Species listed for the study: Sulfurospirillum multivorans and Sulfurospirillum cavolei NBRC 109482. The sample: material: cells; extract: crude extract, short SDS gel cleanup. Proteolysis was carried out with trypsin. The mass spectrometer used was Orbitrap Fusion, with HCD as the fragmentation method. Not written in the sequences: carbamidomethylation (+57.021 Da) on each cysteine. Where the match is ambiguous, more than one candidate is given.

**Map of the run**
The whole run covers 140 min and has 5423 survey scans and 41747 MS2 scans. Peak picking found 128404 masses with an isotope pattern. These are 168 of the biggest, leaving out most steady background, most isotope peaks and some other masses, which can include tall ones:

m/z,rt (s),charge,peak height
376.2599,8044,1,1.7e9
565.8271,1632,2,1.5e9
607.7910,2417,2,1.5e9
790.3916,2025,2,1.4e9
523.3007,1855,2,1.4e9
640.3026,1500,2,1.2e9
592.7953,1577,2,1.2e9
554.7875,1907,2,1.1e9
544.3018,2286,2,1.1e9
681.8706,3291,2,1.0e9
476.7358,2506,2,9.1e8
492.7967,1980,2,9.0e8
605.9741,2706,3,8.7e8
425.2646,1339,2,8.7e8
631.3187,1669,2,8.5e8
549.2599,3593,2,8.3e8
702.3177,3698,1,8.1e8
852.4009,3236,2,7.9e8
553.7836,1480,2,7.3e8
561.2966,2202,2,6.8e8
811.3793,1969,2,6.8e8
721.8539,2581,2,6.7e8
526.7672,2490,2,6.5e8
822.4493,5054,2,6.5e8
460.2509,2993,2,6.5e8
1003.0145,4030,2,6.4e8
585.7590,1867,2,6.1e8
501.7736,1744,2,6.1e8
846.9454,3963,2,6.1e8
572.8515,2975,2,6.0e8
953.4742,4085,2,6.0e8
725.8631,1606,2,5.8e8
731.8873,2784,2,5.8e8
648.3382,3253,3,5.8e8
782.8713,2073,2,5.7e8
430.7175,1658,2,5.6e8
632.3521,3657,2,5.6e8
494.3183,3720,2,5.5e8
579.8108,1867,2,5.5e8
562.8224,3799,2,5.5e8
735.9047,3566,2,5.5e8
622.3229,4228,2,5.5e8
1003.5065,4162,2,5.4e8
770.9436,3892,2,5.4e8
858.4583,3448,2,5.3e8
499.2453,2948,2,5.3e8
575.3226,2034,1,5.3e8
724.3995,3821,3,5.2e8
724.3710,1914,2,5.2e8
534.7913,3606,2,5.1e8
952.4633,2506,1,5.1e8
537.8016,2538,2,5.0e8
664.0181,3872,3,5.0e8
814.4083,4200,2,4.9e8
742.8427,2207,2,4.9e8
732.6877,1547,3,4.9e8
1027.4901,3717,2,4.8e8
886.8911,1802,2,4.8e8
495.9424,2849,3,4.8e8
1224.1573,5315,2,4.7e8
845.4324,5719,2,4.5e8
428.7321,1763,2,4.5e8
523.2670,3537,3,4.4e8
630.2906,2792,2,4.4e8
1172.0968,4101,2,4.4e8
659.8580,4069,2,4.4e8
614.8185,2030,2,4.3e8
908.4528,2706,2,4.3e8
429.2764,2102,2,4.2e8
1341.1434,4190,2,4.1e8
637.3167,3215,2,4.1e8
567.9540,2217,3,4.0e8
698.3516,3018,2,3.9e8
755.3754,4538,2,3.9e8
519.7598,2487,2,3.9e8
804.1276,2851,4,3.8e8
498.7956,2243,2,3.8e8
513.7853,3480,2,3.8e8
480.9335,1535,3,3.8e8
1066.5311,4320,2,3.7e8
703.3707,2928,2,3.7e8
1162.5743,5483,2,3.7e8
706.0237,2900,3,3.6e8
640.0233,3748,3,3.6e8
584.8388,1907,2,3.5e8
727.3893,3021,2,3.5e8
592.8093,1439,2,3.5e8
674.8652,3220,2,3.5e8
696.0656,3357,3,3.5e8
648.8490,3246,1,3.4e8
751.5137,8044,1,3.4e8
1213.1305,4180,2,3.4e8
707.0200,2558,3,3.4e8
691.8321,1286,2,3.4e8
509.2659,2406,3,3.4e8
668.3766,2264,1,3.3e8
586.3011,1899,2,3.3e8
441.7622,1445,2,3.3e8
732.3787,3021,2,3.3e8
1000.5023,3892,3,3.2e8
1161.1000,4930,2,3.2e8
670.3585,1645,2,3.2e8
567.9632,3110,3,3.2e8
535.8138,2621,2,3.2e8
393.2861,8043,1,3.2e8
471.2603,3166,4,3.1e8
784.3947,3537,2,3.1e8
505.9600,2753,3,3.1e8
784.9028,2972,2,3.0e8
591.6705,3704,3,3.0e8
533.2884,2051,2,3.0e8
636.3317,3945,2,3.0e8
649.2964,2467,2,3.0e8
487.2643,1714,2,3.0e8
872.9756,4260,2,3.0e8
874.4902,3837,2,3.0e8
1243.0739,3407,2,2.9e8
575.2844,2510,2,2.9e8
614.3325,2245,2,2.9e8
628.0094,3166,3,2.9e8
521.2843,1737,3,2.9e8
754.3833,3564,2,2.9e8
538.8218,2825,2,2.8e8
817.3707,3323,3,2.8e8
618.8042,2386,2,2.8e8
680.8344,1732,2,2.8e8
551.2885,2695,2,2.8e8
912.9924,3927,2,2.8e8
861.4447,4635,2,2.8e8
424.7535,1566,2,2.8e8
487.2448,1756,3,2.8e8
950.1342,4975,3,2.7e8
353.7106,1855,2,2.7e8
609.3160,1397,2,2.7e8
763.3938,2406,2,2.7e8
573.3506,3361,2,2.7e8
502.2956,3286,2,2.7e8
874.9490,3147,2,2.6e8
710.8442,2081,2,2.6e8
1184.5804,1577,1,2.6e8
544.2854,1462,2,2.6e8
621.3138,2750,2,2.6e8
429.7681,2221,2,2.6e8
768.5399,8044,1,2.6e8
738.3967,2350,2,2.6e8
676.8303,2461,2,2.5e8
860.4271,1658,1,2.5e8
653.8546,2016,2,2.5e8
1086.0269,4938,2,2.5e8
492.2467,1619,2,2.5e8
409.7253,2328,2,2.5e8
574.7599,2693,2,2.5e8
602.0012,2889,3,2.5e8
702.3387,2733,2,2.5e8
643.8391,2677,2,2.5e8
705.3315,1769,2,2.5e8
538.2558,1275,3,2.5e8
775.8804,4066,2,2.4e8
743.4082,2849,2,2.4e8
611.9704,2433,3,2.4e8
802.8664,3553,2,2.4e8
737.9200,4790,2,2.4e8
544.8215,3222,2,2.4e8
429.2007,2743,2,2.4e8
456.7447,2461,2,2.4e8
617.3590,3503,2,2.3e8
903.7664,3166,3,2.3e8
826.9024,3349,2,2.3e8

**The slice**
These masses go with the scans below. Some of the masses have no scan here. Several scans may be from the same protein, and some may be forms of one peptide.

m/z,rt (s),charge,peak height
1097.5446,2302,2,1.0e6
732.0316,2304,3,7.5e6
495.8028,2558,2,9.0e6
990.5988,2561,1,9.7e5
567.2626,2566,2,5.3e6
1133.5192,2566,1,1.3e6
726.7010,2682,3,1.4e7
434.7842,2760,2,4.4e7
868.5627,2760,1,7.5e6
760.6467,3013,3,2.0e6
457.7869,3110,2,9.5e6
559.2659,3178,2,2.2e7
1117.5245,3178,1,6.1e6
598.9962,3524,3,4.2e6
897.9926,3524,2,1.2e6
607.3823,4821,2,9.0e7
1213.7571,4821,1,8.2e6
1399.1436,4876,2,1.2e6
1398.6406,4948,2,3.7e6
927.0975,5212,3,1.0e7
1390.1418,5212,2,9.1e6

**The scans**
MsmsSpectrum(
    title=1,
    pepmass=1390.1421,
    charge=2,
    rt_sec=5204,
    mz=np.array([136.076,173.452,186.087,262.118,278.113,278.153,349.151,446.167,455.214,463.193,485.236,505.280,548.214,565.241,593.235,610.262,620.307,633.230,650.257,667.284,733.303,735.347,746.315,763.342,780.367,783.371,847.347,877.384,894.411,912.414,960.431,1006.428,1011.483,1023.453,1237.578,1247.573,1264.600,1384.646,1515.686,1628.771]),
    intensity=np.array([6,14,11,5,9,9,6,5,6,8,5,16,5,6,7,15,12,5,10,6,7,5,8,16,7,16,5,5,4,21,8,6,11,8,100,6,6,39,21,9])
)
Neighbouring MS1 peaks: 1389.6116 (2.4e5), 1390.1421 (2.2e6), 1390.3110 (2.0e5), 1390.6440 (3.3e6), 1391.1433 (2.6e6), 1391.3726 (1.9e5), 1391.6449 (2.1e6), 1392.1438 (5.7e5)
Rank 1: ANYNFGLNEQLMFPEVEYDNIMK (99%)
From: Large ribosomal subunit protein uL5 (rplE, A0AA86AQP0)
Fragment ions: 278.153 y2 +MK, 505.280 y4 +NI, 620.307 y5 +D, 783.371 y6 +Y, 912.414 y7 +E, 1011.483 y8 +V, 1237.578 y10 +PE, 1384.646 y11 +F, 1515.686 y12 +M, 1628.771 y13 +L, 186.087 b2 +AN, 349.151 b3 +Y, 463.193 b4 +N, 610.262 b5 +F, 667.284 b6 +G, 780.367 b7 +L, 894.411 b8 +N, 1023.453 b9 +E, 1264.600 b11 +QL, 446.167 b4-NH3, 593.235 b5-NH3, 650.257 b6-NH3, 763.342 b7-NH3, 877.384 b8-NH3, 1006.428 b9-NH3, 1247.573 b11-NH3, 262.118 internal NF, 278.113 internal NY, 455.214 internal PEVE, 485.236 internal LNEQ, 733.303 internal PEVEYD, 136.076 immonium Y

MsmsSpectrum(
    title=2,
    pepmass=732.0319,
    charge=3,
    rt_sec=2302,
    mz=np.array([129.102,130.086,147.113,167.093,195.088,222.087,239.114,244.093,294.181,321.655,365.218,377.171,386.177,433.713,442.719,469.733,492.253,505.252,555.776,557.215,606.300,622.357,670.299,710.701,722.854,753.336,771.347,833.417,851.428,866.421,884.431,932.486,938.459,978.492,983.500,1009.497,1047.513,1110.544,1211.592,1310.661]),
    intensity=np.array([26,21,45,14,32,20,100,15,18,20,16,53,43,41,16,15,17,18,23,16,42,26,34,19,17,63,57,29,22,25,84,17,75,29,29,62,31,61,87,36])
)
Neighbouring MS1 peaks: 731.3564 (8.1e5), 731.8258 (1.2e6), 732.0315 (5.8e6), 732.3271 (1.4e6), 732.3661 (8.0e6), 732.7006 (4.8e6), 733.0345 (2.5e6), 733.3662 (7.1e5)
Rank 1: THGM[+15.9949]NITIVTTASNDKEAFK (99%)
From: Large ribosomal subunit protein uL5 (rplE, A0AA86AQP0)
Fragment ions: 147.113 y1 +K, 294.181 y2 +F, 365.218 y3 +A, 622.357 y5 +KE, 851.428 y7 +ND, 938.459 y8 +S, 469.733 y8(2+), 1009.497 y9 +A, 505.252 y9(2+), 1110.544 y10 +T, 555.776 y10(2+), 1211.592 y11 +T, 606.300 y11(2+), 1310.661 y12 +V, 978.492 y18(2+), 239.114 b2 +TH, 222.087 b4(2+) +GM[+15.9949], 557.215 b5 +N, 670.299 b6 +I, 771.347 b7 +T, 386.177 b7(2+), 884.431 b8 +I, 442.719 b8(2+), 983.500 b9 +V, 492.253 b9(2+), 129.102 y1-H2O, 130.086 y1-NH3, 833.417 y7-H2O, 753.336 b7-H2O, 377.171 b7-H2O(2+), 866.421 b8-H2O, 433.713 b8-H2O(2+), 710.701 precursor-CH4SO(3+), 167.093 internal HG-CO, 195.088 internal HG

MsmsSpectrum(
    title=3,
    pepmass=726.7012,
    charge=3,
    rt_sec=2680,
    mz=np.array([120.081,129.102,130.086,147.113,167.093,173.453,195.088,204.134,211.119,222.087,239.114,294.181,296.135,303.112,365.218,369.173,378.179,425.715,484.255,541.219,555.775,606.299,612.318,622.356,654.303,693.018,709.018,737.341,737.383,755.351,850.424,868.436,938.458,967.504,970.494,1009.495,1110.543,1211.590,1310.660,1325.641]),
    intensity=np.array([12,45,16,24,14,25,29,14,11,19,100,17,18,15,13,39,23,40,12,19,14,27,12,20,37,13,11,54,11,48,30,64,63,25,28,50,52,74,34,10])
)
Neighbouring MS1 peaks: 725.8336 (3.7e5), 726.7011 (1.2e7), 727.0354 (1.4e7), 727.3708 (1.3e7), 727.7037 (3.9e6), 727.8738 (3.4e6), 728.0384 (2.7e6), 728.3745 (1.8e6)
Compared with scan 2, this peptide measures about 15.99 Da lighter. Shared peaks include scan 2's y5, y8, y9, y10, y10(2+), y11, y11(2+) and y12. Shifted by that mass, divided by the ion's charge: scan 2's b5 to 541.219, b6 to 654.303, b7 to 755.351, b7(2+) to 378.179, b8 to 868.436.
Rank 1: THGMNITIVTTASNDKEAFK (99%)
From: Large ribosomal subunit protein uL5 (rplE, A0AA86AQP0)
Fragment ions: 147.113 y1 +K, 294.181 y2 +F, 365.218 y3 +A, 622.356 y5 +KE, 737.383 y6 +D, 938.458 y8 +SN, 1009.495 y9 +A, 1110.543 y10 +T, 555.775 y10(2+), 1211.590 y11 +T, 606.299 y11(2+), 1310.660 y12 +V, 970.494 y18(2+), 693.018 y19(3+) +H, 239.114 b2 +TH, 296.135 b3 +G, 541.219 b5 +MN, 654.303 b6 +I, 755.351 b7 +T, 378.179 b7(2+), 868.436 b8 +I, 967.504 b9 +V, 484.255 b9(2+), 129.102 y1-H2O, 130.086 y1-NH3, 737.341 b7-H2O, 369.173 b7-H2O(2+), 850.424 b8-H2O, 425.715 b8-H2O(2+), 211.119 a2, 167.093 internal HG-CO, 195.088 internal HG, 303.112 internal GMN, 120.081 immonium F

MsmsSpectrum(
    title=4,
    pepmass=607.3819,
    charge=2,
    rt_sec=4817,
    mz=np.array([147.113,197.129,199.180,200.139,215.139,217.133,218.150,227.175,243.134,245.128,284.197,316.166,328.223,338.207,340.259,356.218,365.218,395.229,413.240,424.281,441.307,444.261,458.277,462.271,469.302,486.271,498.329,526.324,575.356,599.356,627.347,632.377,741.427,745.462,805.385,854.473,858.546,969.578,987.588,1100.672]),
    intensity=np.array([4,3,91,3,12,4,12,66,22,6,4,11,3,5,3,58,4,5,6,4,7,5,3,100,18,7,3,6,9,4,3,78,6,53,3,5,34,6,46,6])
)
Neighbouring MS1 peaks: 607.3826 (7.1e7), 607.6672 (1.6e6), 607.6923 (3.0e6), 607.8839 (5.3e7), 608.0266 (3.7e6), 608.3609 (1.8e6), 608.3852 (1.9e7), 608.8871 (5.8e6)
Rank 1: LLELIGLPFAK (99%)
From: Large ribosomal subunit protein uL5 (rplE, A0AA86AQP0)
Fragment ions: 147.113 y1 +K, 218.150 y2 +A, 365.218 y3 +F, 462.271 y4 +P, 575.356 y5 +L, 632.377 y6 +G, 745.462 y7 +I, 858.546 y8 +L, 987.588 y9 +E, 1100.672 y10 +L, 227.175 b2 +LL, 356.218 b3 +E, 469.302 b4 +L, 200.139 y2-H2O, 444.261 y4-H2O, 969.578 y9-H2O, 338.207 b3-H2O, 199.180 a2, 328.223 a3, 441.307 a4, 215.139 internal LE-CO, 217.133 internal PF-CO, 243.134 internal LE, 245.128 internal PF, 284.197 internal LIG, 316.166 internal PFA, 413.240 internal ELIG

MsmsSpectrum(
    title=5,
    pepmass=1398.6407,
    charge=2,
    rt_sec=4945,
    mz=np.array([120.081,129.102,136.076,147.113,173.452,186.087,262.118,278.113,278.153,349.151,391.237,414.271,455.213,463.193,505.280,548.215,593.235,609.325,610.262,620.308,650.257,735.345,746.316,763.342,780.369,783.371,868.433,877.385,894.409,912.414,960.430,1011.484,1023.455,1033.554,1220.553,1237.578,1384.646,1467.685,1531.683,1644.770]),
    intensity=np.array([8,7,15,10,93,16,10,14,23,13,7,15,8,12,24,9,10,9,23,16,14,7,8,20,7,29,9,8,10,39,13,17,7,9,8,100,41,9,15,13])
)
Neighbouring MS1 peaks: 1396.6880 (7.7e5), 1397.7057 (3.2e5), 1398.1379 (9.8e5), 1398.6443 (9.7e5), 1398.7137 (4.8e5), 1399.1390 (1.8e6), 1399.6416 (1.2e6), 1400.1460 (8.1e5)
Rank 1: ANYNFGLNEQLM[+15.9949]FPEVEYDNIMK via the M+1 peak (99%)
From: Large ribosomal subunit protein uL5 (rplE, A0AA86AQP0)
Fragment ions: 147.113 y1 +K, 278.153 y2 +M, 391.237 y3 +I, 505.280 y4 +N, 620.308 y5 +D, 783.371 y6 +Y, 912.414 y7 +E, 1011.484 y8 +V, 1237.578 y10 +PE, 1384.646 y11 +F, 1531.683 y12 +M[+15.9949], 1644.770 y13 +L, 186.087 b2 +AN, 349.151 b3 +Y, 463.193 b4 +N, 610.262 b5 +F, 780.369 b7 +GL, 894.409 b8 +N, 1023.455 b9 +E, 129.102 y1-H2O, 1220.553 y10-NH3, 1467.685 y12-CH4SO, 593.235 b5-NH3, 650.257 b6-NH3, 763.342 b7-NH3, 877.385 b8-NH3, 262.118 internal NF, 278.113 internal NY, 455.213 internal PEVE, 120.081 immonium F, 136.076 immonium Y

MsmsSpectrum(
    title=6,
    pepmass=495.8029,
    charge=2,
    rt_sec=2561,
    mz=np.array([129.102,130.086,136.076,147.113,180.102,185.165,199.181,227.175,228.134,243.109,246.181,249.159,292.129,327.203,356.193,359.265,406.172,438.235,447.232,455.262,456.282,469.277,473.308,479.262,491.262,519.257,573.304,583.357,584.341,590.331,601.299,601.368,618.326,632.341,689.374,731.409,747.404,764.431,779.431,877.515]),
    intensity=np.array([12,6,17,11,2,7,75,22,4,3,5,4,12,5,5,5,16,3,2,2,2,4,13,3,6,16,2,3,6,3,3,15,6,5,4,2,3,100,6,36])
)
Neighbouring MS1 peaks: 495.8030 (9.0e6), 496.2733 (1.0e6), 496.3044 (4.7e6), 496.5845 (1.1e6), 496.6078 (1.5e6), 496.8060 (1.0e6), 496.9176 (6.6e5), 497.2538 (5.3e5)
Rank 1: ILYQNLVK (99%)
From: 2,3-bisphosphoglycerate-independent phosphoglycerate mutase (gpmI, A0AA86AP14)
Fragment ions: 147.113 y1 +K, 246.181 y2 +V, 359.265 y3 +L, 473.308 y4 +N, 601.368 y5 +Q, 764.431 y6 +Y, 877.515 y7 +L, 227.175 b2 +IL, 632.341 b5 +YQN, 129.102 y1-H2O, 130.086 y1-NH3, 456.282 y4-NH3, 584.341 y5-NH3, 747.404 y6-NH3, 199.181 a2, 228.134 internal NL, 243.109 internal QN, 292.129 internal YQ, 327.203 internal NLV, 356.193 internal QNL, 406.172 internal YQN, 455.262 internal QNLV, 519.257 internal LYQN, 136.076 immonium Y

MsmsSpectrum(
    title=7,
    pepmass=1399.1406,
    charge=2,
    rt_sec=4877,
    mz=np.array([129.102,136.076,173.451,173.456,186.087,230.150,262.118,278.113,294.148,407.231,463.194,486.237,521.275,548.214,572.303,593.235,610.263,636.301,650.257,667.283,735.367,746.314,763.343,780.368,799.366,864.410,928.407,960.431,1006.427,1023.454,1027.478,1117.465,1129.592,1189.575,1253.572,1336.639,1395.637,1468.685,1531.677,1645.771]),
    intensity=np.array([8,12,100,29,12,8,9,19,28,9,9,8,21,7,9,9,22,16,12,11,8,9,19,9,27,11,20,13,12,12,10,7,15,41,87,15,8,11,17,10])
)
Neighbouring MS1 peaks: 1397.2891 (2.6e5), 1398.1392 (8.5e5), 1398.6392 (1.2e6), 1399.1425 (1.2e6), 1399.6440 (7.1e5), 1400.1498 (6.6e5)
Rank 1: ANYNFGLNEQLMFPEVEYDNIM[+15.9949]K via the M+2 peak (99%)
From: Large ribosomal subunit protein uL5 (rplE, A0AA86AQP0)
Fragment ions: 294.148 y2 +M[+15.9949]K, 407.231 y3 +I, 521.275 y4 +N, 636.301 y5 +D, 799.366 y6 +Y, 928.407 y7 +E, 1027.478 y8 +V, 1253.572 y10 +PE, 1531.677 y12 +MF, 186.087 b2 +AN, 463.194 b4 +YN, 610.263 b5 +F, 667.283 b6 +G, 780.368 b7 +L, 1023.454 b9 +NE, 1395.637 b12 +QLM, 129.102 y1-H2O, 230.150 y2-CH4SO, 572.303 y5-CH4SO, 735.367 y6-CH4SO, 864.410 y7-CH4SO, 1189.575 y10-CH4SO, 1336.639 y11-CH4SO, 593.235 b5-NH3, 650.257 b6-NH3, 763.343 b7-NH3, 1006.427 b9-NH3, 262.118 internal NF, 278.113 internal NY, 136.076 immonium Y

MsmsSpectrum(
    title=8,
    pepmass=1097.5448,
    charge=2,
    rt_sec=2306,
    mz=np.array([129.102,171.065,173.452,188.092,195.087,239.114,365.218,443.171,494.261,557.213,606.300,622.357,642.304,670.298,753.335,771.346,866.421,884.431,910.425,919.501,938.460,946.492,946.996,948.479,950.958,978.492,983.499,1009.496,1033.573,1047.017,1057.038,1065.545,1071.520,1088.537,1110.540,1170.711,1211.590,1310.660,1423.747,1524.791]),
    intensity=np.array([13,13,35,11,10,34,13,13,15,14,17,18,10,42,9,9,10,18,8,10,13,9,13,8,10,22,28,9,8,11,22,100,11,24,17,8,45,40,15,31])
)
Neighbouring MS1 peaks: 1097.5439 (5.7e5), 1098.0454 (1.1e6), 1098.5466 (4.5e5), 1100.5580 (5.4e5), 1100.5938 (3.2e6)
Same neutral mass as scan 2, at another charge and at about the same time. The peaks in common include that scan's y5, y8, y9, y10, y11, y11(2+), y12 and y18(2+).
Rank 1: THGM[+15.9949]NITIVTTASNDKEAFK (99%)
From: Large ribosomal subunit protein uL5 (rplE, A0AA86AQP0)
Fragment ions: 365.218 y3 +AFK, 494.261 y4 +E, 622.357 y5 +K, 938.460 y8 +SND, 1009.496 y9 +A, 1110.540 y10 +T, 1211.590 y11 +T, 606.300 y11(2+), 1310.660 y12 +V, 1423.747 y13 +I, 1524.791 y14 +T, 978.492 y18(2+), 1047.017 y19(2+) +H, 239.114 b2 +TH, 443.171 b4 +GM[+15.9949], 557.213 b5 +N, 670.298 b6 +I, 771.346 b7 +T, 884.431 b8 +I, 983.499 b9 +V, 950.958 b18(2+), 129.102 y1-H2O, 946.492 y18-CH4SO(2+), 753.335 b7-H2O, 866.421 b8-H2O, 919.501 b9-CH4SO, 642.304 a6, 1065.545 precursor-CH4SO(2+), 1088.537 precursor-H2O(2+), 195.087 internal HG, 946.996 y18-CH4SO(2+) M+1

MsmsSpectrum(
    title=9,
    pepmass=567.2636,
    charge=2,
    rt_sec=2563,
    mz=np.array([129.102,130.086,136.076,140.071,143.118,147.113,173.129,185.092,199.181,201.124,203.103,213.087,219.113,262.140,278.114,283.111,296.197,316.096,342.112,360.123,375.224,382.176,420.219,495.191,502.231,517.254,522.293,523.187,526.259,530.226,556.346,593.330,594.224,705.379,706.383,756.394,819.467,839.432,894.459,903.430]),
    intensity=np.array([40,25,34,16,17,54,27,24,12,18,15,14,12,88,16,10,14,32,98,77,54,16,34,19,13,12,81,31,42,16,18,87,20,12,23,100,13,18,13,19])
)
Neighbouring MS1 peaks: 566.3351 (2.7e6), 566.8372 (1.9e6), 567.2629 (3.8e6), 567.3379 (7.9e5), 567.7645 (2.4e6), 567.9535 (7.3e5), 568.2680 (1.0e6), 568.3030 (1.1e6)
Rank 1: ETM[+15.9949]YAFLDK (99%)
From: Large ribosomal subunit protein uL5 (rplE, A0AA86AQP0)
Fragment ions: 147.113 y1 +K, 262.140 y2 +D, 375.224 y3 +L, 522.293 y4 +F, 593.330 y5 +A, 756.394 y6 +Y, 903.430 y7 +M[+15.9949], 129.102 y1-H2O, 130.086 y1-NH3, 839.432 y7-CH4SO, 213.087 b2-H2O, 360.123 b3-H2O, 523.187 b4-H2O, 594.224 b5-H2O, 203.103 a2, 219.113 internal AF, 382.176 internal YAF, 136.076 immonium Y

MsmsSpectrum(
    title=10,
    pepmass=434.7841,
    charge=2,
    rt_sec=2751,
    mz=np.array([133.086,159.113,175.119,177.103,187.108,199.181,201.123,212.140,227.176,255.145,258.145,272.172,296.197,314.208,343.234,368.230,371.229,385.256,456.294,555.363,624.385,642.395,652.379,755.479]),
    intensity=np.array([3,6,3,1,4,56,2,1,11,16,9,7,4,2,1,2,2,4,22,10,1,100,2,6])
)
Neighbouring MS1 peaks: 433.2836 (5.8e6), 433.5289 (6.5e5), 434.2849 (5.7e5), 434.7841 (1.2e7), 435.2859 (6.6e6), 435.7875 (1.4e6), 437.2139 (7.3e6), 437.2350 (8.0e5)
Rank 1: LISVALPR (99%)
From: Large ribosomal subunit protein uL5 (rplE, A0AA86AQP0)
Fragment ions: 175.119 y1 +R, 272.172 y2 +P, 385.256 y3 +L, 456.294 y4 +A, 555.363 y5 +V, 642.395 y6 +S, 755.479 y7 +I, 227.176 b2 +LI, 314.208 b3 +S, 255.145 y2-NH3, 368.230 y3-NH3, 624.385 y6-H2O, 296.197 b3-H2O, 199.181 a2, 159.113 internal SV-CO, 187.108 internal SV, 201.123 internal IS, 258.145 internal SVA, 371.229 internal ISVA

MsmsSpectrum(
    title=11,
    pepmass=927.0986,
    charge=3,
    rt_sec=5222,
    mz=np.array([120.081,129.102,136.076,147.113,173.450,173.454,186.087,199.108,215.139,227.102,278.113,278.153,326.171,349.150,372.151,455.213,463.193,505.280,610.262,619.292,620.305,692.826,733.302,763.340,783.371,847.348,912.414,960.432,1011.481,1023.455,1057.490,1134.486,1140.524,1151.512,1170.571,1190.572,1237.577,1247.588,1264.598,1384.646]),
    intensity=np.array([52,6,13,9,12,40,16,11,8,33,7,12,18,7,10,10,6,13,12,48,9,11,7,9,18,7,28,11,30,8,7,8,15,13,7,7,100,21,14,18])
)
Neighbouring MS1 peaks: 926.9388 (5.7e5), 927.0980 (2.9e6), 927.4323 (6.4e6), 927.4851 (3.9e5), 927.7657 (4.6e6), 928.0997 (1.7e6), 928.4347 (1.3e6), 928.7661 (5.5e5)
Same neutral mass as scan 1, in a different charge state and at about the same time. Shared peaks include that scan's y2, y4, y5, y6, y7, y8, y10 and y11.
Rank 1: ANYNFGLNEQLMFPEVEYDNIMK (99%)
From: Large ribosomal subunit protein uL5 (rplE, A0AA86AQP0)
Fragment ions: 147.113 y1 +K, 278.153 y2 +M, 505.280 y4 +NI, 620.305 y5 +D, 783.371 y6 +Y, 912.414 y7 +E, 1011.481 y8 +V, 1140.524 y9 +E, 1237.577 y10 +P, 619.292 y10(2+), 1384.646 y11 +F, 692.826 y11(2+), 186.087 b2 +AN, 349.150 b3 +Y, 463.193 b4 +N, 610.262 b5 +F, 1023.455 b9, 1151.512 b10 +Q, 1264.598 b11 +L, 129.102 y1-H2O, 763.340 b7-NH3, 1134.486 b10-NH3, 199.108 internal PE-CO, 227.102 internal PE, 278.113 internal NY, 326.171 internal PEV, 372.151 internal NEQ, 455.213 internal PEVE, 733.302 internal PEVEYD, 120.081 immonium F, 136.076 immonium Y

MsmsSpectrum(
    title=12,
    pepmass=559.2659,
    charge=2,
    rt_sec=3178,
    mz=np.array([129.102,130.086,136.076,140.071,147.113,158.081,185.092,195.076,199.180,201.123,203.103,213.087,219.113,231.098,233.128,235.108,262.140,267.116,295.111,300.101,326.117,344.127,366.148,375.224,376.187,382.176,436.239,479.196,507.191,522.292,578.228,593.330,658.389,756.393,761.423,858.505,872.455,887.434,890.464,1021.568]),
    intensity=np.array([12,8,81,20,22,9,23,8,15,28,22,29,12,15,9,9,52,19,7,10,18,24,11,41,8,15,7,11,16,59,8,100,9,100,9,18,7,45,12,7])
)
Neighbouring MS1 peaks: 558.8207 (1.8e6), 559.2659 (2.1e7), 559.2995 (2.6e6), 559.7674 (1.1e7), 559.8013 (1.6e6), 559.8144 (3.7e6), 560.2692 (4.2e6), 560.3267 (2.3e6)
Compared with scan 9, this peptide measures about 16.00 Da lighter. Recurring here: scan 9's y1, y2, y3, y4, y5 and y6. Shifted by that mass: that scan's y7 to 887.434.
Rank 1: ETMYAFLDK (99%)
From: Large ribosomal subunit protein uL5 (rplE, A0AA86AQP0)
Fragment ions: 147.113 y1 +K, 262.140 y2 +D, 375.224 y3 +L, 522.292 y4 +F, 593.330 y5 +A, 756.393 y6 +Y, 887.434 y7 +M, 231.098 b2 +ET, 129.102 y1-H2O, 130.086 y1-NH3, 213.087 b2-H2O, 344.127 b3-H2O, 507.191 b4-H2O, 578.228 b5-H2O, 203.103 a2, 219.113 internal AF, 235.108 internal YA, 267.116 internal MY-CO, 295.111 internal MY, 366.148 internal MYA, 376.187 internal FLD, 382.176 internal YAF, 136.076 immonium Y

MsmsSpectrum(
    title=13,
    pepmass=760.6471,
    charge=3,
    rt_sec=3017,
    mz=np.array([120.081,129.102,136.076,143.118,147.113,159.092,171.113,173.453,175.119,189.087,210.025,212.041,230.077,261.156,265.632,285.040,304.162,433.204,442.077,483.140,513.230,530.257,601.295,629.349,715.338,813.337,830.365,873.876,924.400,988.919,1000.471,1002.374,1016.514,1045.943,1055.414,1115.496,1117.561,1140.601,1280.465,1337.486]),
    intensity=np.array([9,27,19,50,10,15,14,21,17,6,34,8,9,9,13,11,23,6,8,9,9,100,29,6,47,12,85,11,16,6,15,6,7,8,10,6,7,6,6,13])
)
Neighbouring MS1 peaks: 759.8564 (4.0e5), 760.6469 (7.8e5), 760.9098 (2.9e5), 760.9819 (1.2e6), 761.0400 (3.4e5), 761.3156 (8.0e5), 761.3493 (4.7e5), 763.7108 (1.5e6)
Rank 1: unidentified

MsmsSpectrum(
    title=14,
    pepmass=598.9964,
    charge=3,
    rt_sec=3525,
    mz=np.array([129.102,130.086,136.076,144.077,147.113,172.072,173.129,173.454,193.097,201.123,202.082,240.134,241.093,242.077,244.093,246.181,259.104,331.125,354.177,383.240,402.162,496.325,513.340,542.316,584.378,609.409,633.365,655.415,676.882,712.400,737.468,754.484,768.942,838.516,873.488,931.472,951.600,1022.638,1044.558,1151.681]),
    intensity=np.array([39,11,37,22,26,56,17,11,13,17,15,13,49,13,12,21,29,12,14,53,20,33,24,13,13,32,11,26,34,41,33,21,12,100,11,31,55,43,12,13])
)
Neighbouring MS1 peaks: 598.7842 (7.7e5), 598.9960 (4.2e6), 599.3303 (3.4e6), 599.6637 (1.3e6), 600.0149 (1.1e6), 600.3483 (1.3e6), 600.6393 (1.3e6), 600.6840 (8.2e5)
Rank 1: NGSLASNEALTQLLHVK (99%)
From: 2,3-bisphosphoglycerate-independent phosphoglycerate mutase (gpmI, A0AA86AP14)
Fragment ions: 147.113 y1 +K, 246.181 y2 +V, 383.240 y3 +H, 496.325 y4 +L, 609.409 y5 +L, 737.468 y6 +Q, 838.516 y7 +T, 951.600 y8 +L, 1022.638 y9 +A, 1151.681 y10 +E, 633.365 y11(2+) +N, 676.882 y12(2+) +S, 712.400 y13(2+) +A, 768.942 y14(2+) +L, 172.072 b2 +NG, 259.104 b3 +S, 129.102 y1-H2O, 130.086 y1-NH3, 241.093 b3-H2O, 242.077 b3-NH3, 354.177 b4-H2O, 144.077 a2, 173.129 internal SL-CO, 201.123 internal SL, 202.082 internal SN, 244.093 internal NE, 331.125 internal SNE, 402.162 internal ASNE

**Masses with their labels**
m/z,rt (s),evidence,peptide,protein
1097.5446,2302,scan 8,THGM[+15.9949]NITIVTTASNDKEAFK,rplE
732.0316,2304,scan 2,THGM[+15.9949]NITIVTTASNDKEAFK,rplE
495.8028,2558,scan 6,ILYQNLVK,gpmI
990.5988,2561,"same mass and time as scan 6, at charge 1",ILYQNLVK,gpmI
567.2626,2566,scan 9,ETM[+15.9949]YAFLDK,rplE
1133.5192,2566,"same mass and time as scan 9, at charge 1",ETM[+15.9949]YAFLDK,rplE
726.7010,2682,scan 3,THGMNITIVTTASNDKEAFK,rplE
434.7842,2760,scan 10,LISVALPR,rplE
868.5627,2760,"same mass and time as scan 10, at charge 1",LISVALPR,rplE
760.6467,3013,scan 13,unknown,-
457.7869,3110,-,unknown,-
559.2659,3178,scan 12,ETMYAFLDK,rplE
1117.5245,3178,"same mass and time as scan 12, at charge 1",ETMYAFLDK,rplE
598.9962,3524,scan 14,NGSLASNEALTQLLHVK,gpmI
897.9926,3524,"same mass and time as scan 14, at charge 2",NGSLASNEALTQLLHVK,gpmI
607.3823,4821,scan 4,LLELIGLPFAK,rplE
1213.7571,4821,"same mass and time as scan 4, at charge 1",LLELIGLPFAK,rplE
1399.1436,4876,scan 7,ANYNFGLNEQLMFPEVEYDNIM[+15.9949]K via the M+2 peak,rplE
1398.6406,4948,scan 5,ANYNFGLNEQLM[+15.9949]FPEVEYDNIMK via the M+1 peak,rplE
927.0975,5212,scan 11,ANYNFGLNEQLMFPEVEYDNIMK,rplE
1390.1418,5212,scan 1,ANYNFGLNEQLMFPEVEYDNIMK,rplE

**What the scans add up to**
- Scans 1, 2, 3, 4, 5, 7, 8, 9, 10, 11 and 12: 5 peptides of Large ribosomal subunit protein uL5 (rplE, A0AA86AQP0). These scans cover residues 94-110 and 126-179 of its 181 residues.
- Scans 6 and 14: 2 peptides of 2,3-bisphosphoglycerate-independent phosphoglycerate mutase (gpmI, A0AA86AP14). These scans cover residues 76-83 and 90-106 of its 496 residues.